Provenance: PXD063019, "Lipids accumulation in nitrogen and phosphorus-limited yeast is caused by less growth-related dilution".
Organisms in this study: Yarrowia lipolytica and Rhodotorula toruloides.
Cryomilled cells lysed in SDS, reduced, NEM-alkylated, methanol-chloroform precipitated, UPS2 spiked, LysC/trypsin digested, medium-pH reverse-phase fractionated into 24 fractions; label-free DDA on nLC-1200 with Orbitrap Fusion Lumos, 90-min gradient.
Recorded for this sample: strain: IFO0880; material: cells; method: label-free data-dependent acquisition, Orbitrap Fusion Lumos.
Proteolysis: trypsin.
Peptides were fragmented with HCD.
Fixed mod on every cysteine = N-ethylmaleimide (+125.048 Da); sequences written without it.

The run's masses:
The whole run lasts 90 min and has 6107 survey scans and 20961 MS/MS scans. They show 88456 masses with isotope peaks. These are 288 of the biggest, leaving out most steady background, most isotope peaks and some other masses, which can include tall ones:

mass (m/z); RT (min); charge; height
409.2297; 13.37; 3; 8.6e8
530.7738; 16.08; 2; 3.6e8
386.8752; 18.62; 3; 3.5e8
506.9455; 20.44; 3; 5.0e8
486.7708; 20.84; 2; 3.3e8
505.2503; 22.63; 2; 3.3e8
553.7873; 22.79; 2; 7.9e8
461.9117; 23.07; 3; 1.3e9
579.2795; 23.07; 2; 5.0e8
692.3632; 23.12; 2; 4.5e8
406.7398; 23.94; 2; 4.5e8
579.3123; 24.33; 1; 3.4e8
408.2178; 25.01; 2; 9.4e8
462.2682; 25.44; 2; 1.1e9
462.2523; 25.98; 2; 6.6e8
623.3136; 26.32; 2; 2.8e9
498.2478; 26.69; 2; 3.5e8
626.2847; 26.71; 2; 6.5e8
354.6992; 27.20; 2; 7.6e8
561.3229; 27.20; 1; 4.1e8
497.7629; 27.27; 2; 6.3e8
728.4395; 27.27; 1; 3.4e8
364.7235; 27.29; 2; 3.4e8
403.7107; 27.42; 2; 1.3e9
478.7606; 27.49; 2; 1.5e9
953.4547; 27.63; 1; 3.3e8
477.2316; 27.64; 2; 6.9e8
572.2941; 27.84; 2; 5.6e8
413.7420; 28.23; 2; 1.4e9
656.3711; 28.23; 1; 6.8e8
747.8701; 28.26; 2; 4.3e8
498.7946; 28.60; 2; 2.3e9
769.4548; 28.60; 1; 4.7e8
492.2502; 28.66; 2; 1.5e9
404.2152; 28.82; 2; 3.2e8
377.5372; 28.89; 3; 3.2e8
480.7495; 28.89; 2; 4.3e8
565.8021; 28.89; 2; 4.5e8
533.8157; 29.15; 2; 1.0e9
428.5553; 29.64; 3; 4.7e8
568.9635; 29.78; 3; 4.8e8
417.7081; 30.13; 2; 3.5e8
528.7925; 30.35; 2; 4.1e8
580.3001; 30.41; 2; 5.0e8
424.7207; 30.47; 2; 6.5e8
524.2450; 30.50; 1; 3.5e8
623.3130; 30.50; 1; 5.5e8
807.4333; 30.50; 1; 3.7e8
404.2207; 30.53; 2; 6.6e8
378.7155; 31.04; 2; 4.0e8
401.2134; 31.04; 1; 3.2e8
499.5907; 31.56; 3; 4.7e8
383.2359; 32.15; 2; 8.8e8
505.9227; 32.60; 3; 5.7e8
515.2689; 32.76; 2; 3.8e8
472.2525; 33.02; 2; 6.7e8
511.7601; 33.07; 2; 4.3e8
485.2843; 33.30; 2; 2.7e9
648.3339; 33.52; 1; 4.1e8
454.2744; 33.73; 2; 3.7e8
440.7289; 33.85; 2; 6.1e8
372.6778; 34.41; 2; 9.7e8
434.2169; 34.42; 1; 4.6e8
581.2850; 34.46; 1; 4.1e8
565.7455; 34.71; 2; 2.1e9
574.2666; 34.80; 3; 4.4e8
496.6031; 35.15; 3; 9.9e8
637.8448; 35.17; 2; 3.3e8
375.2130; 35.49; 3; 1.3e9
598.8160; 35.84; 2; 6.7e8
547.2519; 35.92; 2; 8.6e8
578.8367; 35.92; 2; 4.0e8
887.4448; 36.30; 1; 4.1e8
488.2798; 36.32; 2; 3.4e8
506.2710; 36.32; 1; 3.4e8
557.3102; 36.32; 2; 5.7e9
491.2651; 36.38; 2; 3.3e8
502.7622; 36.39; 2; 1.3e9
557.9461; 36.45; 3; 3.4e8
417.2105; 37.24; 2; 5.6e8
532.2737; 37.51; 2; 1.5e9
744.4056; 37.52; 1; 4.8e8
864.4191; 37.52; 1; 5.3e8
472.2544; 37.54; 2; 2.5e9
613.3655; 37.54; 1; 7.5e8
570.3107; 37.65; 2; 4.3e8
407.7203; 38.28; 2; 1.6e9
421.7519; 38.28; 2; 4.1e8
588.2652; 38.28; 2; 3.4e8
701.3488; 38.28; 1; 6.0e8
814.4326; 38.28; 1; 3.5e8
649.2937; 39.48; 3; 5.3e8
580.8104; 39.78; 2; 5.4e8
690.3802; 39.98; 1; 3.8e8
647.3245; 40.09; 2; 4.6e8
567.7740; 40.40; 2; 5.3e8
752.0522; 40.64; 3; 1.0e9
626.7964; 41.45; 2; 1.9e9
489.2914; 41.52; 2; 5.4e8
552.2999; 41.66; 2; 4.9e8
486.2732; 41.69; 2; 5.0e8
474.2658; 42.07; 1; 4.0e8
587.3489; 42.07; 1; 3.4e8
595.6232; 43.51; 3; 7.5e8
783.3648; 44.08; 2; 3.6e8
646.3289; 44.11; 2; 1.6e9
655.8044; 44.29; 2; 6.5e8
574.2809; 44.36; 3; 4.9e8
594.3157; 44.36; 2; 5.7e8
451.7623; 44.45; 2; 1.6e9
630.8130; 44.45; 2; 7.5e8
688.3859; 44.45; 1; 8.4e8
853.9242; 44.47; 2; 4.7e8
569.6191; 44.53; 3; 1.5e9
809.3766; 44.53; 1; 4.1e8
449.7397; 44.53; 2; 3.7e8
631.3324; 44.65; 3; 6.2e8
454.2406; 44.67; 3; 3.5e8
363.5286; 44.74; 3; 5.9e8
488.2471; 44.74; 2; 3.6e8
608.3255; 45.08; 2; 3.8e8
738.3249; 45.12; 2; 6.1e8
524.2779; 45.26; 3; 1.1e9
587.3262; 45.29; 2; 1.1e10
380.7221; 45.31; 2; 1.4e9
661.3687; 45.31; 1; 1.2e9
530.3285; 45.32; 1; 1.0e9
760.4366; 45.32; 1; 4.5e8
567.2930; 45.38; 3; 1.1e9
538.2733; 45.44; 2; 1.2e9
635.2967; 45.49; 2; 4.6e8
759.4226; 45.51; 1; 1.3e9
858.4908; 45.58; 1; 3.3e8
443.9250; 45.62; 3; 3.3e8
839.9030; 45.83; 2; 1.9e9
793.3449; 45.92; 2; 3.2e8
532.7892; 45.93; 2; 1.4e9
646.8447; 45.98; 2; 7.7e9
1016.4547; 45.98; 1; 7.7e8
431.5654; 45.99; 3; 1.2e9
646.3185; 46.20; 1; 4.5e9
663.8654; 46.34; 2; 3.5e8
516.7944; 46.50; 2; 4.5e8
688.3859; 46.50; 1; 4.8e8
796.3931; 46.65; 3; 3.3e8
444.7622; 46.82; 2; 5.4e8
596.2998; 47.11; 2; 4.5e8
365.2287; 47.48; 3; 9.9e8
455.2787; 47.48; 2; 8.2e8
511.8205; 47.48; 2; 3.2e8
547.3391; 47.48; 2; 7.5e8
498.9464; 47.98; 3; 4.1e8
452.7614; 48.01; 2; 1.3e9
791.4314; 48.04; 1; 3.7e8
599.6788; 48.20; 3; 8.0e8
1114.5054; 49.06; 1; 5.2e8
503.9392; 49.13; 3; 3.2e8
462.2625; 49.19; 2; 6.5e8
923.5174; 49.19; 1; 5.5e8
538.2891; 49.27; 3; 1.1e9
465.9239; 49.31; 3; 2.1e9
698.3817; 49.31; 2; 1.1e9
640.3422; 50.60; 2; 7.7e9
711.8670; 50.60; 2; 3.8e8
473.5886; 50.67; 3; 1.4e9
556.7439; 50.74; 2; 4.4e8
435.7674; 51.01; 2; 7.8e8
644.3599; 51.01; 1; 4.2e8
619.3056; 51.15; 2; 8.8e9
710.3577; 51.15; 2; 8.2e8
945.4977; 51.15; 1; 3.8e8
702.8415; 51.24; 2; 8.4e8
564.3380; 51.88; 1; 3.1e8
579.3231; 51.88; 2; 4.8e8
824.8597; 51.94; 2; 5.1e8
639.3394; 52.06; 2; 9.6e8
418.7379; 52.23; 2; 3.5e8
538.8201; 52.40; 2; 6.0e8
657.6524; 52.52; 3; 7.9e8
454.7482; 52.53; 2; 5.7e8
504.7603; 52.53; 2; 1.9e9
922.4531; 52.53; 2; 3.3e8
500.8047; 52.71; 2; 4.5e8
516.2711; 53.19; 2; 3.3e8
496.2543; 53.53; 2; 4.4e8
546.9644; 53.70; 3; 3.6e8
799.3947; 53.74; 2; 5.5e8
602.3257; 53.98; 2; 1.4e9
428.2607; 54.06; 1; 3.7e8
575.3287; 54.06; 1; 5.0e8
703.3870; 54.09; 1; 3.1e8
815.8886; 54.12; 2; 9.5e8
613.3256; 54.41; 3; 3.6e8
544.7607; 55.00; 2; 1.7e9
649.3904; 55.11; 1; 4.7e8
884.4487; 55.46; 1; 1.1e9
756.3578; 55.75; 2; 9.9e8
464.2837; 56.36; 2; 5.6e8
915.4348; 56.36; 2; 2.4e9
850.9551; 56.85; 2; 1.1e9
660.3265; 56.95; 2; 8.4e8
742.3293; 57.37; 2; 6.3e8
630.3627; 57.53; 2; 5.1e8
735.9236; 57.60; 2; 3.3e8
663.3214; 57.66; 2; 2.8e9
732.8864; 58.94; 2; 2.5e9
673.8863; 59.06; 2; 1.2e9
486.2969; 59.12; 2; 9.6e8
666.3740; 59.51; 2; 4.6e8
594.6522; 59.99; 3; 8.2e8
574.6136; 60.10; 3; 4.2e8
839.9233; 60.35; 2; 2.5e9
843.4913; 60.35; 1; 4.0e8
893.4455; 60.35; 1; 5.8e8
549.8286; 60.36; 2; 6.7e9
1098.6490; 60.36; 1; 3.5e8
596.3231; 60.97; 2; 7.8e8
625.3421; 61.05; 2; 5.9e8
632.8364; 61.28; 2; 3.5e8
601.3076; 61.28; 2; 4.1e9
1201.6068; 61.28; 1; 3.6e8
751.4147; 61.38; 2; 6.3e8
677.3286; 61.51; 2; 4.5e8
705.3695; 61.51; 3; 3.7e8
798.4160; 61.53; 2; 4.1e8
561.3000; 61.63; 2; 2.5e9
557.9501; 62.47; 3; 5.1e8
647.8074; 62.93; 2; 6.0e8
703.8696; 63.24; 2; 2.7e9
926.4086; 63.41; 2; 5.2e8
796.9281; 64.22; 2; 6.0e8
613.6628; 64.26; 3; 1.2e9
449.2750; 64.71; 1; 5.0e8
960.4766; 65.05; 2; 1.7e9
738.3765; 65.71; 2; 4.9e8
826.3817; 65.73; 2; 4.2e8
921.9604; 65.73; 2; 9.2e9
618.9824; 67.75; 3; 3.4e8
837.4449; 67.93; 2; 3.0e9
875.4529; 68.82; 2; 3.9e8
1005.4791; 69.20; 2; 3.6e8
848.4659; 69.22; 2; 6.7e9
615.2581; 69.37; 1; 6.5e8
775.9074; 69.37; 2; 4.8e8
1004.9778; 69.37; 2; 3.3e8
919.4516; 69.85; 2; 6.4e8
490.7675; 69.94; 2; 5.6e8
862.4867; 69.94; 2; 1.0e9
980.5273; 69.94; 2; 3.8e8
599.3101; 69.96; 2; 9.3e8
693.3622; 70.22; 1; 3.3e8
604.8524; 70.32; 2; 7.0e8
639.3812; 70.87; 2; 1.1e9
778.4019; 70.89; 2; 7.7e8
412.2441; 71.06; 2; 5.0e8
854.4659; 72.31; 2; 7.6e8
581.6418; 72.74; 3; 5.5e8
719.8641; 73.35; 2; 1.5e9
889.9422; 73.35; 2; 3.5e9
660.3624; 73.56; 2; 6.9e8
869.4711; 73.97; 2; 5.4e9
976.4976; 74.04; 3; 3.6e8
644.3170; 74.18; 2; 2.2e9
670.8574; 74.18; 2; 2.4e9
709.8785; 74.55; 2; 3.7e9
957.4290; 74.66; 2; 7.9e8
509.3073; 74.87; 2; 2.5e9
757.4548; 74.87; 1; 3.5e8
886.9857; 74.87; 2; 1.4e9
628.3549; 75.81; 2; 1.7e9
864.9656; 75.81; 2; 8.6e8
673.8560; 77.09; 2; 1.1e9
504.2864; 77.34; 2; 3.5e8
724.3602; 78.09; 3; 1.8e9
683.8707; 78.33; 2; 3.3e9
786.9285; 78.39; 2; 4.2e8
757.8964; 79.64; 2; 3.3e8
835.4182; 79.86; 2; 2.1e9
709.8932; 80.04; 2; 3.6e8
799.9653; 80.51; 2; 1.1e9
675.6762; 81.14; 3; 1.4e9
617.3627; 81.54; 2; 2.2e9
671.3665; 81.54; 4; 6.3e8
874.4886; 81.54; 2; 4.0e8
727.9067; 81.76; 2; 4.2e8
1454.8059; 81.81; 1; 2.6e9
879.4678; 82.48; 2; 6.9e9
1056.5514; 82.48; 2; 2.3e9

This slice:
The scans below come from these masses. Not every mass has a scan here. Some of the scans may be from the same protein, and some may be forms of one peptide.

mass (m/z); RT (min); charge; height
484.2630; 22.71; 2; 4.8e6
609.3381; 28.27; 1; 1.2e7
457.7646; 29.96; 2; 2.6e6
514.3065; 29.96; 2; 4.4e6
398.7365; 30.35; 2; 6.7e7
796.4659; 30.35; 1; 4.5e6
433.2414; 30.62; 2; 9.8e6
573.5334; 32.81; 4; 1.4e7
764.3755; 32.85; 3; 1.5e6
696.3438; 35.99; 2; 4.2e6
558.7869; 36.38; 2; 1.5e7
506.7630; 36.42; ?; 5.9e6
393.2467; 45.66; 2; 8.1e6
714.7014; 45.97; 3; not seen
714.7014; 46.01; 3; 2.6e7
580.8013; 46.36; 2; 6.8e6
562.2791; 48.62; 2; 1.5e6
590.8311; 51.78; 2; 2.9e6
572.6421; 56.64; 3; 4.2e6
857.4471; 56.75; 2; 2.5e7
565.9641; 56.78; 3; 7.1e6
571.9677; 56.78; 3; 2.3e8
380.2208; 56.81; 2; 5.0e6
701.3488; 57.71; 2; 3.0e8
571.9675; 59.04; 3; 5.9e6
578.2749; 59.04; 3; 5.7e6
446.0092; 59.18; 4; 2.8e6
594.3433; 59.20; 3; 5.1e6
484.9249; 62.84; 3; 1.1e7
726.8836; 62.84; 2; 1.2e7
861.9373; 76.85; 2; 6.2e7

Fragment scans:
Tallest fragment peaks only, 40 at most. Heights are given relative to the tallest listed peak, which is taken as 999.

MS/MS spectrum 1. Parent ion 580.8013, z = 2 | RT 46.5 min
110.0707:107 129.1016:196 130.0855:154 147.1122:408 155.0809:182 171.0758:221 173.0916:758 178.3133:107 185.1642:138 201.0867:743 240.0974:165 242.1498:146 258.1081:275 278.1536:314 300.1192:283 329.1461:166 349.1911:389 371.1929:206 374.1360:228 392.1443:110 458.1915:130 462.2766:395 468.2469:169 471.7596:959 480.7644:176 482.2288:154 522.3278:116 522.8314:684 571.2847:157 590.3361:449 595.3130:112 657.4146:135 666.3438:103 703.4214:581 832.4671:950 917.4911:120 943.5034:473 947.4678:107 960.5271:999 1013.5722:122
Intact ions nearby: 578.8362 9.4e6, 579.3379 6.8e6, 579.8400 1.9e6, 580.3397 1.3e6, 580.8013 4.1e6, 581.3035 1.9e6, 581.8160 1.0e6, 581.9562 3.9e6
Labelled peaks: 147.1122 y1+, 278.1536 y2+, 349.1911 y3+, 462.2766 y4+, 590.3361 y5+, 703.4214 y6+, 832.4671 y7+, 960.5271 y8+, 480.7644 y8++, 201.0867 b2+, 329.1461 b3+, 458.1915 b4+, 129.1016 y1-H2O+, 130.0855 y1-NH3+, 943.5034 y8-NH3+, 471.7596 y8-H2O++, 173.0916 a2+, 240.0974 internal EQ-H2O, 242.1498 internal LQ, 258.1081 internal EQ, 371.1929 internal QEL
Putative IDs:
  AEQELQLAMK	99%
Protein: BY PROTMAP: gi|630343015|ref|XP_007860808.1| ANTH-domain-containing protein [Gloeophyllum trabeum ATCC 11539] gi|521730305|gb|EPQ60388.1| ANTH-domain-containing protein [Gloeophyllum trabeum ATCC 1... (FGENESH: predicted gene_5.306, A0A0K3CEC7)

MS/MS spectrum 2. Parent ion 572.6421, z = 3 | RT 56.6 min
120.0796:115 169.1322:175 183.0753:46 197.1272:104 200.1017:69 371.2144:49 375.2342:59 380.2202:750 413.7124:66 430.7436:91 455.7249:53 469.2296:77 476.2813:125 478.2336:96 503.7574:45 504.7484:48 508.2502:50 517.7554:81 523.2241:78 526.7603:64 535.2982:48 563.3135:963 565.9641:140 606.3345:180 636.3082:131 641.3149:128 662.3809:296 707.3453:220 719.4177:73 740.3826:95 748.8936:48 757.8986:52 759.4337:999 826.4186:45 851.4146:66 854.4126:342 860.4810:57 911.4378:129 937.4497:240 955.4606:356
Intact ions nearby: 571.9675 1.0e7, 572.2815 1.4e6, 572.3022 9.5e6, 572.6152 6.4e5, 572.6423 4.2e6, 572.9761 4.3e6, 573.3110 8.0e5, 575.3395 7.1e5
Labelled peaks: 375.2342 y3+, 476.2813 y4+, 563.3135 y5+, 662.3809 y6+, 759.4337 y7+, 380.2202 y7++, 860.4810 y8+, 430.7436 y8++, 757.8986 y14++, 200.1017 b2+, 523.2241 b5+, 636.3082 b6+, 707.3453 b7+, 854.4126 b8+, 955.4606 b9+, 478.2336 b9++, 526.7603 b10++, 371.2144 y7-H2O++, 748.8936 y14-H2O++, 183.0753 b2-NH3+, 937.4497 b9-H2O+, 469.2296 b9-H2O++, 517.7554 b10-H2O++, 826.4186 a8+, 565.9641 prec-H2O+++, 169.1322 internal PV-CO, 197.1272 internal PV, 120.0796 immonium F
Putative IDs:
  AQDAHLAFTPVSTSLR at M+2	90%
Protein: Eukaryotic translation initiation factor 3 subunit F (RHTO0S_02e01442g, A0A061AGY6)

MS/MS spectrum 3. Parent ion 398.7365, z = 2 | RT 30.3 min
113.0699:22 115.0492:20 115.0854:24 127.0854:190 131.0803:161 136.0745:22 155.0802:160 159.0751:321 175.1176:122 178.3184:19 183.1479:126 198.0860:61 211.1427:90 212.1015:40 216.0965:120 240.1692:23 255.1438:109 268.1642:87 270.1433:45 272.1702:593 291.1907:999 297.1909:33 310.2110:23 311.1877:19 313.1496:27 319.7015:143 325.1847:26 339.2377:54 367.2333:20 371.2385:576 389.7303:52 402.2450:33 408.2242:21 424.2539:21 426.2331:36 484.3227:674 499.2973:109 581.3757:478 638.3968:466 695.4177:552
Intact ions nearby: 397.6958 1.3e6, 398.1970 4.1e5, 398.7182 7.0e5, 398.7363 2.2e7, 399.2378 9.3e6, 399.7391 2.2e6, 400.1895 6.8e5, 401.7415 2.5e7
Labelled peaks: 175.1176 y1+, 272.1702 y2+, 371.2385 y3+, 484.3227 y4+, 581.3757 y5+, 291.1907 y5++, 638.3968 y6+, 319.7015 y6++, 695.4177 y7+, 159.0751 b2+, 216.0965 b3+, 313.1496 b4+, 426.2331 b5+, 255.1438 y2-NH3+, 311.1877 y6-NH3++, 198.0860 b3-H2O+, 408.2242 b5-H2O+, 131.0803 a2+, 389.7303 prec-H2O++, 115.0492 internal GG, 127.0854 internal GP-CO, 155.0802 internal GP, 183.1479 internal PL-CO, 211.1427 internal PL, 212.1015 internal GGP, 268.1642 internal GPL, 310.2110 internal PLV, 325.1847 internal GGPL, 367.2333 internal GPLV
Putative IDs:
  TGGPLVPR	99%
Protein: FGENESH: predicted gene_9.358 protein (FGENESH: predicted gene_9.358, A0A0K3CPN4)

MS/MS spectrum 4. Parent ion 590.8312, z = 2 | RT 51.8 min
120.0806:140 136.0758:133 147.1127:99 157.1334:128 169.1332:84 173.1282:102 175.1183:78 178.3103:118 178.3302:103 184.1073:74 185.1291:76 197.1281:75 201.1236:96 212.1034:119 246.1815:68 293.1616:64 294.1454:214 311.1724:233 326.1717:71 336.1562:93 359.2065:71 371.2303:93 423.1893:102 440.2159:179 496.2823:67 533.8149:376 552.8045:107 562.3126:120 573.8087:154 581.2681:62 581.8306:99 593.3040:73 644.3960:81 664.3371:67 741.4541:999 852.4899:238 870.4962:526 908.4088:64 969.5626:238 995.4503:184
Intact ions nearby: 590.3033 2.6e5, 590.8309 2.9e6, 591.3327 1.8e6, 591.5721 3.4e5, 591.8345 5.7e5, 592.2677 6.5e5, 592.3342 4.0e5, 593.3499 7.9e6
Labelled peaks: 147.1127 y1+, 246.1815 y2+, 644.3960 y6+, 741.4541 y7+, 371.2303 y7++, 870.4962 y8+, 969.5626 y9+, 533.8149 y10++, 212.1034 b2+, 311.1724 b3+, 440.2159 b4+, 852.4899 y8-H2O+, 293.1616 b3-H2O+, 294.1454 b3-NH3+, 423.1893 b4-NH3+, 184.1073 a2+, 581.8306 prec-H2O++, 169.1332 internal PV-CO, 197.1281 internal PV, 326.1717 internal PVE
Putative IDs:
  NPVEPAVDIVK	99%
Protein: FGENESH: predicted gene_9.358 protein (FGENESH: predicted gene_9.358, A0A0K3CPN4)

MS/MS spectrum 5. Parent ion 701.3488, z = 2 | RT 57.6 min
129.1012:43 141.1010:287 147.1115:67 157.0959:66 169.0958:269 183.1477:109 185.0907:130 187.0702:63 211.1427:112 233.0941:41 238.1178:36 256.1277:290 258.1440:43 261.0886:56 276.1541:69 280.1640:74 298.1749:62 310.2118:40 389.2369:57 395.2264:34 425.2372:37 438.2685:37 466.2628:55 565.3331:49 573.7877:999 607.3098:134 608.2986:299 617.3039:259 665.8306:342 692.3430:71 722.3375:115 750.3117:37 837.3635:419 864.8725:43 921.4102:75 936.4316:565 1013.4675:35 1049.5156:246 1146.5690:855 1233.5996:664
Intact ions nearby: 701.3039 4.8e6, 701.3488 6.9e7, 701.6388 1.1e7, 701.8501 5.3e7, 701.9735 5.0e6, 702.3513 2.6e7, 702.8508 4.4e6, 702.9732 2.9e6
Labelled peaks: 147.1115 y1+, 276.1541 y2+, 389.2369 y3+, 607.3098 y5+, 722.3375 y6+, 837.3635 y7+, 936.4316 y8+, 1049.5156 y9+, 1146.5690 y10+, 573.7877 y10++, 1233.5996 y11+, 617.3039 y11++, 665.8306 y12++, 169.0958 b2+, 256.1277 b3+, 466.2628 b5+, 565.3331 b6+, 1013.4675 b10+, 129.1012 y1-H2O+, 258.1440 y2-H2O+, 608.2986 y11-H2O++, 238.1178 b3-H2O+, 141.1010 a2+, 438.2685 a5+, 692.3430 prec-H2O++, 157.0959 internal PS-CO, 183.1477 internal PL-CO, 185.0907 internal PS, 211.1427 internal PL, 280.1640 internal SPL-H2O, 298.1749 internal SPL, 310.2118 internal PLV, 395.2264 internal PSPL, 425.2372 internal PLVD
Putative IDs:
  APSPLVDDSMLEK	99%
Protein: Proteasome subunit alpha type (Rt10032_c05g2280, A0A511KD17)

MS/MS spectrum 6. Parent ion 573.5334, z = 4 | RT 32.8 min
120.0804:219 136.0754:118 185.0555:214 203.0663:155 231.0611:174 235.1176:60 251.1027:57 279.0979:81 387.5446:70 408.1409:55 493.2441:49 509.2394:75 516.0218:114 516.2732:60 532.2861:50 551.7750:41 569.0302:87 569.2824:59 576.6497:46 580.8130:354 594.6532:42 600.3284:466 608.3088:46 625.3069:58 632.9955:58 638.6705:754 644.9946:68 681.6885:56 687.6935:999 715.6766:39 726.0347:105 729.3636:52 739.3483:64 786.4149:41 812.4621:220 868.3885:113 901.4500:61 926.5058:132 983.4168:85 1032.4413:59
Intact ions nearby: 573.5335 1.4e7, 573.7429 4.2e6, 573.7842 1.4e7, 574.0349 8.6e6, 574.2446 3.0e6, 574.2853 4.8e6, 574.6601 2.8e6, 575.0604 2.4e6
Labelled peaks: 812.4621 y7+, 926.5058 y8+, 532.2861 y9++, 580.8130 y10++, 387.5446 y10+++, 786.4149 y14++, 576.6497 y15+++, 600.3284 y16+++, 638.6705 y17+++, 687.6935 y18+++, 516.0218 y18++++, 726.0347 y19+++, 231.0611 b2+, 1032.4413 b9+, 715.6766 b19+++, 203.0663 a2+, 569.0302 prec-H2O++++, 569.2824 prec-NH3++++, 235.1176 internal PH, 120.0804 immonium F, 516.2732 y18++++ isotope
Putative IDs:
  DDFDARPSQVPHNPTRPVDK	99%
Protein: a variant or close relative of BY PROTMAP: gi|630343015|ref|XP_007860808.1| ANTH-domain-containing protein [Gloeophyllum trabeum ATCC 11539] gi|521730305|gb|EPQ60388.1| ANTH-domain-containing protein [Gloeophyllum trabeum ATCC 1... (FGENESH: predicted gene_5.306, A0A0K3CEC7)
Likely co-fragmented peptide: YDEM(ox)VSQMK (2+), giving 279.0979 b2+, 408.1409 b3+, 493.2441 y4+, 739.3483 y6+, 868.3885 y7+, 983.4168 y8+

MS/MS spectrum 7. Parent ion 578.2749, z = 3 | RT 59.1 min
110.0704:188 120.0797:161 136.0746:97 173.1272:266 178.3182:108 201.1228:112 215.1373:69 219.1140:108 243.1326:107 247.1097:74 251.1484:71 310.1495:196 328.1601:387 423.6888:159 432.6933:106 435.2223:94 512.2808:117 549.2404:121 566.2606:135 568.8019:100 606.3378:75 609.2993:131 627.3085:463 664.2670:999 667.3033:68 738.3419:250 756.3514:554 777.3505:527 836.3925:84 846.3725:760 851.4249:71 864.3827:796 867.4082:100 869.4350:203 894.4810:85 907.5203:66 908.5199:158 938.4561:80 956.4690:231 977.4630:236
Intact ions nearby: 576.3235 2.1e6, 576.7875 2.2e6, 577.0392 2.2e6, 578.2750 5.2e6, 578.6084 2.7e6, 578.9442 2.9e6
Labelled peaks: 328.1601 y3+, 512.2808 y5+, 627.3085 y6+, 756.3514 y7+, 869.4350 y8+, 435.2223 y8++, 956.4690 y9+, 549.2404 b4+, 664.2670 b5+, 777.3505 b6+, 864.3827 b7+, 432.6933 b7++, 977.4630 b8+, 310.1495 y3-H2O+, 609.2993 y6-H2O+, 738.3419 y7-H2O+, 851.4249 y8-H2O+, 938.4561 y9-H2O+, 846.3725 b7-H2O+, 423.6888 b7-H2O++, 836.3925 a7+, 173.1272 internal LS-CO, 201.1228 internal LS, 215.1373 internal LE-CO, 243.1326 internal LE, 251.1484 internal IH, 110.0704 immonium H, 136.0746 immonium Y
Putative IDs:
  RYNDDLSLEDAIHTA	99%
Protein: Proteasome subunit alpha type (Rt10032_c05g2280, A0A511KD17)

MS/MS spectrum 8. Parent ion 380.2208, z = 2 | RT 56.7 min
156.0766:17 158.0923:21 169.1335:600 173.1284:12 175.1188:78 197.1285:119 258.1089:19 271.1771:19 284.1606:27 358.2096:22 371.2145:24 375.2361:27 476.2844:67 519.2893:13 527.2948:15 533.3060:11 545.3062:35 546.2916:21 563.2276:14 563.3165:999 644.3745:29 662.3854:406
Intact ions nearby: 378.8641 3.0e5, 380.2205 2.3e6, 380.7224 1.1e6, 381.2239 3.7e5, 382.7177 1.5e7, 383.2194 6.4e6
Labelled peaks: 175.1188 y1+, 375.2361 y3+, 476.2844 y4+, 563.3165 y5+, 662.3854 y6+, 197.1285 b2+, 284.1606 b3+, 158.0923 y1-NH3+, 271.1771 y2-NH3+, 358.2096 y3-NH3+, 545.3062 y5-H2O+, 546.2916 y5-NH3+, 644.3745 y6-H2O+, 169.1335 a2+, 371.2145 prec-H2O++
Putative IDs:
  PVSTSLR	99%
Protein: Eukaryotic translation initiation factor 3 subunit F (RHTO0S_02e01442g, A0A061AGY6)

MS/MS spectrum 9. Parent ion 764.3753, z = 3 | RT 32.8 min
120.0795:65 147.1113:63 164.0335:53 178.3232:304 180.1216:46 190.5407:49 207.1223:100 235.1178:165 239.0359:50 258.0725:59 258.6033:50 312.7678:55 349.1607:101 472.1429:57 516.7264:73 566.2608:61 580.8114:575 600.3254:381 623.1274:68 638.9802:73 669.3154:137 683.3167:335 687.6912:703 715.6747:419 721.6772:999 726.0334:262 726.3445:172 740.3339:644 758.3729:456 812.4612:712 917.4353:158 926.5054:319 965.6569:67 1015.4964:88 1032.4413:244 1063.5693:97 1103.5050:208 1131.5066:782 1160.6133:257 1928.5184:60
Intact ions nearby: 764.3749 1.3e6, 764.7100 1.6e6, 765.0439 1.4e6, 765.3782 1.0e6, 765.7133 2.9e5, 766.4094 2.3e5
The same neutral mass as scan 6, at another charge and at about the same time. Recurring here: that scan's b9+, y7+, y8+, y10++, y18+++ and y19+++.
Labelled peaks: 147.1113 y1+, 812.4612 y7+, 926.5054 y8+, 1063.5693 y9+, 1160.6133 y10+, 580.8114 y10++, 687.6912 y18+++, 726.0334 y19+++, 1032.4413 b9+, 516.7264 b9++, 1131.5066 b10+, 566.2608 b10++, 683.3167 b12++, 740.3339 b13++, 917.4353 b16++, 1015.4964 b18++, 1103.5050 a10+, 758.3729 prec-H2O+++, 207.1223 internal PH-CO, 235.1178 internal PH, 349.1607 internal PHN, 120.0795 immonium F
Putative IDs:
  DDFDARPSQVPHNPTRPVDK	90%
Protein: a variant or close relative of BY PROTMAP: gi|630343015|ref|XP_007860808.1| ANTH-domain-containing protein [Gloeophyllum trabeum ATCC 11539] gi|521730305|gb|EPQ60388.1| ANTH-domain-containing protein [Gloeophyllum trabeum ATCC 1... (FGENESH: predicted gene_5.306, A0A0K3CEC7)

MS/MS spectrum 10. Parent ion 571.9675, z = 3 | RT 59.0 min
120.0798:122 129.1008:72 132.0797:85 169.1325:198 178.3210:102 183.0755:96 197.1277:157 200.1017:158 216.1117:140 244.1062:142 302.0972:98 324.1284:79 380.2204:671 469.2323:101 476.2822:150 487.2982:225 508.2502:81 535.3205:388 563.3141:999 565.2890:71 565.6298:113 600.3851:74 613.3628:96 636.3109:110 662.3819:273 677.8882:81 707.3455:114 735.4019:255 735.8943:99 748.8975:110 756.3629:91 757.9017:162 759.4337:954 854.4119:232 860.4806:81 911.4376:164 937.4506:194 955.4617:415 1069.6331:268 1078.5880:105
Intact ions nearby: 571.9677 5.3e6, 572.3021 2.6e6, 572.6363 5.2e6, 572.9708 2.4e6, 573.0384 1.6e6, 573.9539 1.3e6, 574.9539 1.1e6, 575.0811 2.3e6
Against scan 8, the neutral mass is about 954.45 Da heavier. Recurring here: that scan's y4+, y5+ and y6+.
Labelled peaks: 476.2822 y4+, 563.3141 y5+, 662.3819 y6+, 759.4337 y7+, 380.2204 y7++, 860.4806 y8+, 1078.5880 y10+, 757.9017 y14++, 200.1017 b2+, 636.3109 b6+, 707.3455 b7+, 854.4119 b8+, 955.4617 b9+, 748.8975 y14-H2O++, 183.0755 b2-NH3+, 937.4506 b9-H2O+, 469.2323 b9-H2O++, 169.1325 internal PV-CO, 197.1277 internal PV, 324.1284 internal DAH, 120.0798 immonium F
Putative IDs:
  AQDAHLAFTPVSTSLR	99%
Protein: Eukaryotic translation initiation factor 3 subunit F (RHTO0S_02e01442g, A0A061AGY6)

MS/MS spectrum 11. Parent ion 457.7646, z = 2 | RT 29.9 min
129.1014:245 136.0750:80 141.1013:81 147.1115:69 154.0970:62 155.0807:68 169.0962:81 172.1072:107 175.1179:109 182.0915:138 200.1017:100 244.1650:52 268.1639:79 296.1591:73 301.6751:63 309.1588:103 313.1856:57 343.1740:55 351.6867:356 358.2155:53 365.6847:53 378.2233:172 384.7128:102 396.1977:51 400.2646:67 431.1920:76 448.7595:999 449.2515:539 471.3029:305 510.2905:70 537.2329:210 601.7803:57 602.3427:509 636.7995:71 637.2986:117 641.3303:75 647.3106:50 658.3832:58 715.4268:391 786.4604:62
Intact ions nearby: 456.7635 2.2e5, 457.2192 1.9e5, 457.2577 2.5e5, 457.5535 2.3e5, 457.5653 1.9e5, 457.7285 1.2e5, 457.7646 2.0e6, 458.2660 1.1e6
Labelled peaks: 147.1115 y1+, 244.1650 y2+, 400.2646 y3+, 471.3029 y4+, 602.3427 y5+, 301.6751 y5++, 715.4268 y6+, 358.2155 y6++, 786.4604 y7+, 200.1017 b2+, 313.1856 b3+, 384.7128 b7++, 129.1014 y1-H2O+, 182.0915 b2-H2O+, 296.1591 b3-NH3+, 172.1072 a2+, 448.7595 prec-H2O++, 449.2515 prec-NH3++
Putative IDs:
  QAIMARPK	99%
Protein: BY PROTMAP: gi|630343015|ref|XP_007860808.1| ANTH-domain-containing protein [Gloeophyllum trabeum ATCC 11539] gi|521730305|gb|EPQ60388.1| ANTH-domain-containing protein [Gloeophyllum trabeum ATCC 1... (FGENESH: predicted gene_5.306, A0A0K3CEC7)

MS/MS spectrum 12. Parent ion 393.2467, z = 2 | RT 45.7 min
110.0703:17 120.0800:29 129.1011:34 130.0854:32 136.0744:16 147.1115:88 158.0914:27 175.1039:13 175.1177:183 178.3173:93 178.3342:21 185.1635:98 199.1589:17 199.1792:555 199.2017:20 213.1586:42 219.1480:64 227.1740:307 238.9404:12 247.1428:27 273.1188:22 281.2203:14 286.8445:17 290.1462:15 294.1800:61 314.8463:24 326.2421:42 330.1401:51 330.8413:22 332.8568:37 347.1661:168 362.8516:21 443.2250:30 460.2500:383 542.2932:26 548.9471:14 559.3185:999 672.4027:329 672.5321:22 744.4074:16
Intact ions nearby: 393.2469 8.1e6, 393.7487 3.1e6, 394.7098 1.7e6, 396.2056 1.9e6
Labelled peaks: 175.1177 y1+, 290.1462 y2+, 347.1661 y3+, 460.2500 y4+, 559.3185 y5+, 672.4027 y6+, 227.1740 b2+, 326.2421 b3+, 158.0914 y1-NH3+, 273.1188 y2-NH3+, 330.1401 y3-NH3+, 443.2250 y4-NH3+, 542.2932 y5-NH3+, 199.1792 a2+, 185.1635 internal LV-CO, 213.1586 internal LV
Putative IDs:
  ILVIGDR	50%
  LLVIGDR	50%
Protein: RHTO0S12e03246g1_1 (RHTO0S_12e03246g, A0A061BAE9)

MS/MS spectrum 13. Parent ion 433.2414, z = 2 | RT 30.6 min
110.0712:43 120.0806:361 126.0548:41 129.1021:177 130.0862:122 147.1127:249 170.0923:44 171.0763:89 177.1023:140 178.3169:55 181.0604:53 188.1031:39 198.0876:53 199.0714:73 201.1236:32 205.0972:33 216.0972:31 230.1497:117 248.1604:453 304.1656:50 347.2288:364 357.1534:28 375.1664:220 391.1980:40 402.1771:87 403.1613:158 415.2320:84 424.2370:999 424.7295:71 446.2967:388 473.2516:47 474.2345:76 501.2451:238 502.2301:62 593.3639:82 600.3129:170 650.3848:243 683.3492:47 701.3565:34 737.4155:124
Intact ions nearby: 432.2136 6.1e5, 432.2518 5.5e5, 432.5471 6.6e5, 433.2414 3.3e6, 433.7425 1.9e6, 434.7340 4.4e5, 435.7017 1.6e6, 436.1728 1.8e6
Labelled peaks: 147.1127 y1+, 248.1604 y2+, 347.2288 y3+, 446.2967 y4+, 593.3639 y5+, 650.3848 y6+, 737.4155 y7+, 216.0972 b2+, 129.1021 y1-H2O+, 130.0862 y1-NH3+, 230.1497 y2-H2O+, 198.0876 b2-H2O+, 199.0714 b2-NH3+, 402.1771 b4-H2O+, 403.1613 b4-NH3+, 501.2451 b5-H2O+, 502.2301 b5-NH3+, 600.3129 b6-H2O+, 701.3565 b7-H2O+, 188.1031 a2+, 424.2370 prec-H2O++, 424.7295 prec-NH3++, 177.1023 internal GF-CO, 201.1236 internal VT, 205.0972 internal GF, 304.1656 internal GFV, 391.1980 internal SGFV, 120.0806 immonium F
Putative IDs:
  QSGFVVTK	99%
Protein: Aminoacylase 1-like protein 2 (FGENESH: predicted gene_6.517, A0A0K3CDC0)

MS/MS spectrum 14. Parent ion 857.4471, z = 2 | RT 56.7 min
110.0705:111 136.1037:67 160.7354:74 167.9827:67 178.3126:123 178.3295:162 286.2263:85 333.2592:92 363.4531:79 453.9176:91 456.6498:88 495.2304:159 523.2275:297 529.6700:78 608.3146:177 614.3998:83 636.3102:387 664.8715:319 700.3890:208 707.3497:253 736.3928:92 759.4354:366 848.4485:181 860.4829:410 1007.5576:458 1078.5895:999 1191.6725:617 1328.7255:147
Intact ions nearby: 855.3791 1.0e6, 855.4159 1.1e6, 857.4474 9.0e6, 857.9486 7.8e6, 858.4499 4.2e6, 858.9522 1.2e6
Same neutral mass as scan 10, in a different charge state, but 2 min earlier. The peaks in common include that scan's b6+, b7+, y7+, y8+ and y10+.
Labelled peaks: 759.4354 y7+, 860.4829 y8+, 1007.5576 y9+, 1078.5895 y10+, 1191.6725 y11+, 1328.7255 y12+, 664.8715 y12++, 700.3890 y13++, 523.2275 b5+, 636.3102 b6+, 707.3497 b7+, 495.2304 a5+, 608.3146 a6+, 848.4485 prec-H2O++, 110.0705 immonium H
Putative IDs:
  AQDAHLAFTPVSTSLR	90%
Protein: Eukaryotic translation initiation factor 3 subunit F (RHTO0S_02e01442g, A0A061AGY6)

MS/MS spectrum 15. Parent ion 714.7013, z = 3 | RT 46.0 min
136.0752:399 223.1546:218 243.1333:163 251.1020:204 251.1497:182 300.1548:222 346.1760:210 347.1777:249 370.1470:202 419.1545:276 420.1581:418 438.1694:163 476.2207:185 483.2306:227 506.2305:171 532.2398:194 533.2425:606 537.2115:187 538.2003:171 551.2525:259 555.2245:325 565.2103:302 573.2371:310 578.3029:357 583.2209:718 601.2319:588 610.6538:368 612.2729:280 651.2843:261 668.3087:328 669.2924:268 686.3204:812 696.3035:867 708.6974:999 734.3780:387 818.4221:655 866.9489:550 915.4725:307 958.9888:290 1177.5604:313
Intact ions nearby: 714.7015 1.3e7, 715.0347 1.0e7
Labelled peaks: 734.3780 y13++, 818.4221 y15++, 866.9489 y16++, 915.4725 y17++, 610.6538 y17+++, 958.9888 y18++, 708.6974 prec-H2O+++
Putative IDs:
  QPSPPPAPPSAGIDIEEQRR	90%
Protein: BY PROTMAP: gi|630343015|ref|XP_007860808.1| ANTH-domain-containing protein [Gloeophyllum trabeum ATCC 11539] gi|521730305|gb|EPQ60388.1| ANTH-domain-containing protein [Gloeophyllum trabeum ATCC 1... (FGENESH: predicted gene_5.306, A0A0K3CEC7)

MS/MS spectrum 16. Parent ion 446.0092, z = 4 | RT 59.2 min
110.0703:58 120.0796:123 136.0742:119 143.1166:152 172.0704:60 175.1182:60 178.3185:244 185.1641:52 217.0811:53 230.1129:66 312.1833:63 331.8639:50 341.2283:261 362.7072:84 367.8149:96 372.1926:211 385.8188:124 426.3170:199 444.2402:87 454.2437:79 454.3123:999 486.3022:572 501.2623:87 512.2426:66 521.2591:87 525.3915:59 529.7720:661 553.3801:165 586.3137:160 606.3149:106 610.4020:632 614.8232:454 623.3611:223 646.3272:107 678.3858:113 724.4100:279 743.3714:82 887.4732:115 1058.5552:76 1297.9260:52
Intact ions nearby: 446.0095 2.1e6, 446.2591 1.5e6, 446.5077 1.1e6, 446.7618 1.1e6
Labelled peaks: 175.1182 y1+, 486.3022 y4+, 623.3611 y5+, 312.1833 y5++, 724.4100 y6+, 362.7072 y6++, 887.4732 y7+, 444.2402 y7++, 501.2623 y8++, 529.7720 y9++, 586.3137 y10++, 614.8232 y11++, 341.2283 b3+, 454.3123 b4+, 553.3801 b5+, 610.4020 b6+, 521.2591 y9-NH3++, 606.3149 y11-NH3++, 426.3170 a4+, 172.0704 internal GN, 110.0703 immonium H, 136.0742 immonium Y
Putative IDs:
  RLAIVGLGNYTHPLTR	99%
Protein: Peptidyl-tRNA hydrolase-domain containing protein (AAT19DRAFT_14397, A0A2T0ABL1)

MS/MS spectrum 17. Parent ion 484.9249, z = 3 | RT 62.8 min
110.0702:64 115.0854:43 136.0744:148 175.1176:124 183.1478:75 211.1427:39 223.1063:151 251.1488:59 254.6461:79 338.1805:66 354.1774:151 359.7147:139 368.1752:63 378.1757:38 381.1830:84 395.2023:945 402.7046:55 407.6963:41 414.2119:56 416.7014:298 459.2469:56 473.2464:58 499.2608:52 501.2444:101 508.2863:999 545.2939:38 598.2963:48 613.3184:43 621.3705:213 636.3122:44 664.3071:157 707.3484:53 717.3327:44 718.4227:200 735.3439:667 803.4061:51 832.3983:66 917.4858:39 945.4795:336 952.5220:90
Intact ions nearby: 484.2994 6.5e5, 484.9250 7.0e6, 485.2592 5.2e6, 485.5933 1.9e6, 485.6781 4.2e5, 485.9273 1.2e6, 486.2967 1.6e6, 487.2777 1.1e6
Labelled peaks: 175.1176 y1+, 338.1805 y2+, 395.2023 y3+, 508.2863 y4+, 254.6461 y4++, 621.3705 y5+, 718.4227 y6+, 359.7147 y6++, 952.5220 y8+, 545.2939 y9++, 501.2444 b4+, 664.3071 b5+, 735.3439 b6+, 368.1752 b6++, 832.3983 b7+, 416.7014 b7++, 945.4795 b8+, 473.2464 b8++, 378.1757 y3-NH3+, 717.3327 b6-H2O+, 407.6963 b7-H2O++, 223.1063 a2+, 636.3122 a5+, 707.3484 a6+, 917.4858 a8+, 183.1478 internal PL-CO, 211.1427 internal PL, 251.1488 internal LH, 414.2119 internal YLH, 110.0702 immonium H, 136.0744 immonium Y
Putative IDs:
  SYLHYAPLLGYR	99%
Protein: FGENESH: predicted gene_9.358 protein (FGENESH: predicted gene_9.358, A0A0K3CPN4)

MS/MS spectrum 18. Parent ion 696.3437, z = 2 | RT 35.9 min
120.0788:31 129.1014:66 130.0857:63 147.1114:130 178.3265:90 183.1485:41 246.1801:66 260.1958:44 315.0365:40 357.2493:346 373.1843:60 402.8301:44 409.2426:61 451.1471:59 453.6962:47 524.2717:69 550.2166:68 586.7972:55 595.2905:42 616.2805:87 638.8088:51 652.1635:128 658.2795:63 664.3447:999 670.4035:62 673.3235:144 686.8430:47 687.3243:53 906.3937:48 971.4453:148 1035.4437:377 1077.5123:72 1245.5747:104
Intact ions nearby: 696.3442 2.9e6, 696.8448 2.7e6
Labelled peaks: 147.1114 y1+, 260.1958 y2+, 357.2493 y3+, 670.4035 y6+, 373.1843 b3+, 906.3937 b8+, 453.6962 b8++, 1035.4437 b9+, 1245.5747 b11+, 129.1014 y1-H2O+, 130.0857 y1-NH3+, 658.2795 b6-CH4SO+, 971.4453 b9-CH4SO+, 664.3447 prec-CH4SO++, 451.1471 internal TDSM(ox)
Putative IDs:
  RTDSM(ox)DALEPLK	99%
Protein: BY PROTMAP: gi|630343015|ref|XP_007860808.1| ANTH-domain-containing protein [Gloeophyllum trabeum ATCC 11539] gi|521730305|gb|EPQ60388.1| ANTH-domain-containing protein [Gloeophyllum trabeum ATCC 1... (FGENESH: predicted gene_5.306, A0A0K3CEC7)

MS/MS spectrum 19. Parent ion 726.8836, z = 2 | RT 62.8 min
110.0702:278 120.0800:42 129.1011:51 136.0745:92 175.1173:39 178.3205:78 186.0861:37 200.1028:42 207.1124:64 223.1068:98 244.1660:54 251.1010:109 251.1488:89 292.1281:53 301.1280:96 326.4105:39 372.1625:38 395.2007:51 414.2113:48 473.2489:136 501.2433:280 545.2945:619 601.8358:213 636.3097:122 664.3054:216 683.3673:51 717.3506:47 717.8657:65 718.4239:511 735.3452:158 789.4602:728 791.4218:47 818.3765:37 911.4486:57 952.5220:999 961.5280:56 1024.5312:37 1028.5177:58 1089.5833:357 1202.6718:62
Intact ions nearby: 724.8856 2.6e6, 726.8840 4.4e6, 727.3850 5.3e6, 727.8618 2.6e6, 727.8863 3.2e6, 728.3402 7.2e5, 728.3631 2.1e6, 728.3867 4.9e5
Same neutral mass as scan 17, in a different charge state and at about the same time. Shared peaks include that scan's b5+, b6+, b8++, y1+, y3+, y6+, y8+ and y9++.
Labelled peaks: 175.1173 y1+, 395.2007 y3+, 718.4239 y6+, 789.4602 y7+, 952.5220 y8+, 1089.5833 y9+, 545.2945 y9++, 1202.6718 y10+, 601.8358 y10++, 683.3673 y11++, 251.1010 b2+, 501.2433 b4+, 664.3054 b5+, 735.3452 b6+, 473.2489 b8++, 223.1068 a2+, 636.3097 a5+, 251.1488 internal LH, 301.1280 internal HY, 372.1625 internal HYA, 414.2113 internal YLH, 110.0702 immonium H, 136.0745 immonium Y
Putative IDs:
  SYLHYAPLLGYR	99%
Protein: FGENESH: predicted gene_9.358 protein (FGENESH: predicted gene_9.358, A0A0K3CPN4)

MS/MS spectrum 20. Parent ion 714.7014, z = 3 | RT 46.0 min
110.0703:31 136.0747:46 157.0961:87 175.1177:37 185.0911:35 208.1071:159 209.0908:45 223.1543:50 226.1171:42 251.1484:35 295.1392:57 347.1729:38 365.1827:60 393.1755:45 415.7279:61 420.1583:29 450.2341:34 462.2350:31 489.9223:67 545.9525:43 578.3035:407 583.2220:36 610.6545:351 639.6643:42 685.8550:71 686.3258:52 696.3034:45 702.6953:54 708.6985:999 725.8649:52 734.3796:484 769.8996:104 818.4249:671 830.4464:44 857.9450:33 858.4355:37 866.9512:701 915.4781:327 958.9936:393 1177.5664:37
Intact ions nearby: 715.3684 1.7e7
The same precursor as scan 15 and at about the same time. Recurring here: scan 15's y13++, y15++, y16++, y17++, y17+++ and y18++.
Labelled peaks: 175.1177 y1+, 830.4464 y6+, 415.7279 y6++, 685.8550 y12++, 734.3796 y13++, 769.8996 y14++, 818.4249 y15++, 866.9512 y16++, 915.4781 y17++, 610.6545 y17+++, 958.9936 y18++, 639.6643 y18+++, 226.1171 b2+, 725.8649 y13-NH3++, 857.9450 y16-H2O++, 858.4355 y16-NH3++, 208.1071 b2-H2O+, 209.0908 b2-NH3+, 295.1392 b3-H2O+, 393.1755 b4-NH3+, 708.6985 prec-H2O+++, 157.0961 internal PS-CO, 185.0911 internal PS, 450.2341 internal PAPPS
Putative IDs:
  QPSPPPAPPSAGIDIEEQRR	90%
Protein: BY PROTMAP: gi|630343015|ref|XP_007860808.1| ANTH-domain-containing protein [Gloeophyllum trabeum ATCC 11539] gi|521730305|gb|EPQ60388.1| ANTH-domain-containing protein [Gloeophyllum trabeum ATCC 1... (FGENESH: predicted gene_5.306, A0A0K3CEC7)

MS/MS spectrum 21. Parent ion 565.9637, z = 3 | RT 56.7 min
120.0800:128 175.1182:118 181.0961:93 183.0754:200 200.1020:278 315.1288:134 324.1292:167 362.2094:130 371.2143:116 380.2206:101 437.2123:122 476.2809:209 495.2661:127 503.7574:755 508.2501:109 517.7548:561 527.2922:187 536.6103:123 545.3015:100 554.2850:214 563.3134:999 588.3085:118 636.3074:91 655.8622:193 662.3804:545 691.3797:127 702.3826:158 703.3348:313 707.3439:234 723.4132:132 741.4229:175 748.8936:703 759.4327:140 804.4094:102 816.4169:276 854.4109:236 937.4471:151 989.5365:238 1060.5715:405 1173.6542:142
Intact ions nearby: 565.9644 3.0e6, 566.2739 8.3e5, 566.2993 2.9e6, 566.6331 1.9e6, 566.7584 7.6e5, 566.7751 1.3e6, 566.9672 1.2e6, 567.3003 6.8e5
Against scan 14, this peptide measures about 18.01 Da lighter. Shared peaks include that scan's b6+, b7+ and y7+. Shifted by that mass, divided by the ion's charge: that scan's y9+ to 989.5365, y10+ to 1060.5715, y11+ to 1173.6542, y12++ to 655.8622, y13++ to 691.3797.
Labelled peaks: 175.1182 y1+, 476.2809 y4+, 563.3134 y5+, 662.3804 y6+, 759.4327 y7+, 380.2206 y7++, 989.5365 y9+, 1060.5715 y10+, 1173.6542 y11+, 655.8622 y12++, 691.3797 y13++, 748.8936 y14++, 200.1020 b2+, 315.1288 b3+, 636.3074 b6+, 707.3439 b7+, 854.4109 b8+, 937.4471 b9+, 517.7548 b10++, 545.3015 y5-H2O+, 741.4229 y7-H2O+, 371.2143 y7-H2O++, 804.4094 y15-NH3++, 183.0754 b2-NH3+, 181.0961 internal T(-h2o)P, 324.1292 internal DAH, 437.2123 internal DAHL, 120.0800 immonium F
Putative IDs:
  AQDAHLAFT(-h2o)PVSTSLR	90%
Protein: Eukaryotic translation initiation factor 3 subunit F (RHTO0S_02e01442g, A0A061AGY6)

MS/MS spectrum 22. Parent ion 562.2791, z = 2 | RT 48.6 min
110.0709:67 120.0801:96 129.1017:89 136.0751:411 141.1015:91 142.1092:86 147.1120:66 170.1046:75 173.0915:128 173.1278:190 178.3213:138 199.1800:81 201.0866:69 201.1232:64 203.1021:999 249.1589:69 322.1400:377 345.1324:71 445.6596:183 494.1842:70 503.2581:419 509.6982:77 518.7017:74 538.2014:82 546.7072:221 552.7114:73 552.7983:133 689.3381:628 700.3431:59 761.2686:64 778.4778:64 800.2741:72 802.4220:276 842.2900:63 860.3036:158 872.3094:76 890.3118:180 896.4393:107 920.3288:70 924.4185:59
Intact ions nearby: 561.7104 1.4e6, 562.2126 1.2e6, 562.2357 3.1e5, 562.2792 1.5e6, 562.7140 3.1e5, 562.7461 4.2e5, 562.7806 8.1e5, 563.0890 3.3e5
Labelled peaks: 503.2581 y5+, 689.3381 y6+, 802.4220 y7+, 322.1400 b3+, 136.0751 immonium Y
Putative IDs:
  TGYLWGSSPR	90%
Protein: BY PROTMAP: gi|647396983|emb|CDR39750.1| RHTO0S04e08636g1_1 [Rhodosporidium toruloides] (FGENESH: predicted gene_1.346, A0A0K3C7N1)

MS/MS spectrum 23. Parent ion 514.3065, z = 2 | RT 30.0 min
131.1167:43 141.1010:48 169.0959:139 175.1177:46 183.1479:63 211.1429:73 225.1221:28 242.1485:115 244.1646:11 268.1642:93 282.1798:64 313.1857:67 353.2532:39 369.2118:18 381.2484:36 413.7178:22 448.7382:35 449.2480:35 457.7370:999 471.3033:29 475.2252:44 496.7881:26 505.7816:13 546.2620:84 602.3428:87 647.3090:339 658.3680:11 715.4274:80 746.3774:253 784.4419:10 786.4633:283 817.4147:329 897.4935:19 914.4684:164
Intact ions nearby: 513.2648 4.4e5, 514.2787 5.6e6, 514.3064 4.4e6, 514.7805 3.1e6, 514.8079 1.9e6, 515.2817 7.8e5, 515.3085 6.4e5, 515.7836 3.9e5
Against scan 11, this peptide measures about 113.08 Da heavier. The two peak together, so the shorter may have broken off the longer in the ion source. Recurring here: that scan's y2+, y4+, y5+, y6+ and y7+. Moved by the same mass: scan 11's b2+ to 313.1857 (b3+ here).
Labelled peaks: 244.1646 y2+, 471.3033 y4+, 602.3428 y5+, 715.4274 y6+, 786.4633 y7+, 242.1485 b2+, 313.1857 b3+, 784.4419 b7+, 897.4935 y8-NH3+, 449.2480 y8-NH3++, 225.1221 b2-NH3+
Putative IDs:
  LQAIMARPK	99%
Protein: BY PROTMAP: gi|630343015|ref|XP_007860808.1| ANTH-domain-containing protein [Gloeophyllum trabeum ATCC 11539] gi|521730305|gb|EPQ60388.1| ANTH-domain-containing protein [Gloeophyllum trabeum ATCC 1... (FGENESH: predicted gene_5.306, A0A0K3CEC7)
Likely co-fragmented peptide: IPAVTANADR (2+), giving 175.1177 y1+, 211.1429 b2+, 282.1798 b3+, 381.2484 b4+, 475.2252 y4+, 546.2620 y5+, 647.3090 y6+, 746.3774 y7+, 817.4147 y8+, 914.4684 y9+

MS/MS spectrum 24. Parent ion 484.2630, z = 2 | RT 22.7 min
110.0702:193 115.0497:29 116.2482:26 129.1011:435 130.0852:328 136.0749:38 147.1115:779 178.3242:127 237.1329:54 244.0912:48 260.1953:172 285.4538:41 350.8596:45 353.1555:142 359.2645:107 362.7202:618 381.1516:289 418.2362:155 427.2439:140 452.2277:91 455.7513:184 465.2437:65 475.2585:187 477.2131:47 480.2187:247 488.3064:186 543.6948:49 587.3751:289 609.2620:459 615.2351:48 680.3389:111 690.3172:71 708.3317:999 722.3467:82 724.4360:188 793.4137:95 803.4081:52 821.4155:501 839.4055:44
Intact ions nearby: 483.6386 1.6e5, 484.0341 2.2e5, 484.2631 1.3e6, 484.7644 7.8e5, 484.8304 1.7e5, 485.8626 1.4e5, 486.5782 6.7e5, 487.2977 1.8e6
Labelled peaks: 147.1115 y1+, 260.1953 y2+, 359.2645 y3+, 488.3064 y4+, 587.3751 y5+, 724.4360 y6+, 362.7202 y6++, 427.2439 y7++, 455.7513 y8++, 115.0497 b2+, 244.0912 b3+, 381.1516 b4+, 480.2187 b5+, 609.2620 b6+, 708.3317 b7+, 821.4155 b8+, 129.1011 y1-H2O+, 130.0852 y1-NH3+, 418.2362 y7-H2O++, 690.3172 b7-H2O+, 803.4081 b8-H2O+, 353.1555 a4+, 452.2277 a5+, 680.3389 a7+, 793.4137 a8+, 475.2585 prec-H2O++, 237.1329 internal HV, 465.2437 internal HVEV, 110.0702 immonium H
Putative IDs:
  GGEHVEVIK	99%
Protein: BY PROTMAP: gi|630343015|ref|XP_007860808.1| ANTH-domain-containing protein [Gloeophyllum trabeum ATCC 11539] gi|521730305|gb|EPQ60388.1| ANTH-domain-containing protein [Gloeophyllum trabeum ATCC 1... (FGENESH: predicted gene_5.306, A0A0K3CEC7)

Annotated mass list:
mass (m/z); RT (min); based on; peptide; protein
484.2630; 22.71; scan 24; GGEHVEVIK; BY PROTMAP: gi|630343015|ref|XP_007860808.1| ANTH-domain-containing protein [Gloeophyllum trabeum ATCC 11539] gi|521730305|gb|EPQ60388.1| ANTH-domain-containing protein [Gloeophyllum trabeum ATCC 1... (A0A0K3CEC7)
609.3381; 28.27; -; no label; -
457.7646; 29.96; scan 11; QAIMARPK; BY PROTMAP: gi|630343015|ref|XP_007860808.1| ANTH-domain-containing protein [Gloeophyllum trabeum ATCC 11539] gi|521730305|gb|EPQ60388.1| ANTH-domain-containing protein [Gloeophyllum trabeum ATCC 1... (A0A0K3CEC7)
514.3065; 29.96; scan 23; LQAIMARPK; BY PROTMAP: gi|630343015|ref|XP_007860808.1| ANTH-domain-containing protein [Gloeophyllum trabeum ATCC 11539] gi|521730305|gb|EPQ60388.1| ANTH-domain-containing protein [Gloeophyllum trabeum ATCC 1... (A0A0K3CEC7)
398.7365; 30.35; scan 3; TGGPLVPR; FGENESH: predicted gene_9.358 protein (A0A0K3CPN4)
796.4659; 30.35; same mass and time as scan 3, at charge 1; TGGPLVPR; FGENESH: predicted gene_9.358 protein (A0A0K3CPN4)
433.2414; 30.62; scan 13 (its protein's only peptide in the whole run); QSGFVVTK; Aminoacylase 1-like protein 2 (A0A0K3CDC0) (rests on one peptide)
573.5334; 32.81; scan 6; DDFDARPSQVPHNPTRPVDK; a variant or close relative of BY PROTMAP: gi|630343015|ref|XP_007860808.1| ANTH-domain-containing protein [Gloeophyllum trabeum ATCC 11539] gi|521730305|gb|EPQ60388.1| ANTH-domain-containing protein [Gloeophyllum trabeum ATCC 1... (A0A0K3CEC7)
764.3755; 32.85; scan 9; DDFDARPSQVPHNPTRPVDK; a variant or close relative of BY PROTMAP: gi|630343015|ref|XP_007860808.1| ANTH-domain-containing protein [Gloeophyllum trabeum ATCC 11539] gi|521730305|gb|EPQ60388.1| ANTH-domain-containing protein [Gloeophyllum trabeum ATCC 1... (A0A0K3CEC7)
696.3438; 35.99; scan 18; RTDSM(ox)DALEPLK; BY PROTMAP: gi|630343015|ref|XP_007860808.1| ANTH-domain-containing protein [Gloeophyllum trabeum ATCC 11539] gi|521730305|gb|EPQ60388.1| ANTH-domain-containing protein [Gloeophyllum trabeum ATCC 1... (A0A0K3CEC7)
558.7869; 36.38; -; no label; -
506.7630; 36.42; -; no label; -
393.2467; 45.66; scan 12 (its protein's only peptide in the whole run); ILVIGDR (I or L uncertain); RHTO0S12e03246g1_1 (A0A061BAE9) (rests on one peptide)
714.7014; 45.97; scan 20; QPSPPPAPPSAGIDIEEQRR; BY PROTMAP: gi|630343015|ref|XP_007860808.1| ANTH-domain-containing protein [Gloeophyllum trabeum ATCC 11539] gi|521730305|gb|EPQ60388.1| ANTH-domain-containing protein [Gloeophyllum trabeum ATCC 1... (A0A0K3CEC7)
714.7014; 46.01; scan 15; QPSPPPAPPSAGIDIEEQRR; BY PROTMAP: gi|630343015|ref|XP_007860808.1| ANTH-domain-containing protein [Gloeophyllum trabeum ATCC 11539] gi|521730305|gb|EPQ60388.1| ANTH-domain-containing protein [Gloeophyllum trabeum ATCC 1... (A0A0K3CEC7)
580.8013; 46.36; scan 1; AEQELQLAMK; BY PROTMAP: gi|630343015|ref|XP_007860808.1| ANTH-domain-containing protein [Gloeophyllum trabeum ATCC 11539] gi|521730305|gb|EPQ60388.1| ANTH-domain-containing protein [Gloeophyllum trabeum ATCC 1... (A0A0K3CEC7)
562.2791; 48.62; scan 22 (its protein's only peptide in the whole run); TGYLWGSSPR; BY PROTMAP: gi|647396983|emb|CDR39750.1| RHTO0S04e08636g1_1 [Rhodosporidium toruloides] (A0A0K3C7N1) (rests on one peptide)
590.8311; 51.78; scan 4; NPVEPAVDIVK; FGENESH: predicted gene_9.358 protein (A0A0K3CPN4)
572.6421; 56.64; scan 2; AQDAHLAFTPVSTSLR at M+2; Eukaryotic translation initiation factor 3 subunit F (A0A061AGY6)
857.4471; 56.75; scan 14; AQDAHLAFTPVSTSLR; Eukaryotic translation initiation factor 3 subunit F (A0A061AGY6)
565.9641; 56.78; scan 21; AQDAHLAFT(-h2o)PVSTSLR; Eukaryotic translation initiation factor 3 subunit F (A0A061AGY6)
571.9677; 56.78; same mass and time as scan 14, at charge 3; AQDAHLAFTPVSTSLR; Eukaryotic translation initiation factor 3 subunit F (A0A061AGY6)
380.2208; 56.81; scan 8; PVSTSLR; Eukaryotic translation initiation factor 3 subunit F (A0A061AGY6)
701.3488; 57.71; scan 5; APSPLVDDSMLEK; Proteasome subunit alpha type (A0A511KD17)
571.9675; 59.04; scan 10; AQDAHLAFTPVSTSLR; Eukaryotic translation initiation factor 3 subunit F (A0A061AGY6)
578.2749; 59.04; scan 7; RYNDDLSLEDAIHTA; Proteasome subunit alpha type (A0A511KD17)
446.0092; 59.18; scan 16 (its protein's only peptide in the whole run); RLAIVGLGNYTHPLTR; Peptidyl-tRNA hydrolase-domain containing protein (A0A2T0ABL1) (rests on one peptide)
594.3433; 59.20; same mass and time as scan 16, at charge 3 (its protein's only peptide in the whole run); RLAIVGLGNYTHPLTR; Peptidyl-tRNA hydrolase-domain containing protein (A0A2T0ABL1) (rests on one peptide)
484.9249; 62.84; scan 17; SYLHYAPLLGYR; FGENESH: predicted gene_9.358 protein (A0A0K3CPN4)
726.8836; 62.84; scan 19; SYLHYAPLLGYR; FGENESH: predicted gene_9.358 protein (A0A0K3CPN4)
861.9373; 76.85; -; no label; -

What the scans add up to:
- Scans 1, 6, 9, 11, 15, 18, 20, 23 and 24: 7 peptides of BY PROTMAP: gi|630343015|ref|XP_007860808.1| ANTH-domain-containing protein [Gloeophyllum trabeum ATCC 11539] gi|521730305|gb|EPQ60388.1| ANTH-domain-containing protein [Gloeophyllum trabeum ATCC 1... (FGENESH: predicted gene_5.306, A0A0K3CEC7) or of its close relatives.
- Scans 2, 8, 10, 14 and 21: 2 peptides of Eukaryotic translation initiation factor 3 subunit F (RHTO0S_02e01442g, A0A061AGY6). These scans cover residues 157-172 of its 324 residues.
- Scans 3, 4, 17 and 19: 3 peptides of FGENESH: predicted gene_9.358 protein (FGENESH: predicted gene_9.358, A0A0K3CPN4). These scans cover residues 14-21, 163-174 and 1201-1211 of its 1297 residues.
- Scans 5 and 7: 2 peptides of Proteasome subunit alpha type (Rt10032_c05g2280, A0A511KD17). These scans cover residues 56-68 and 182-196 of its 256 residues.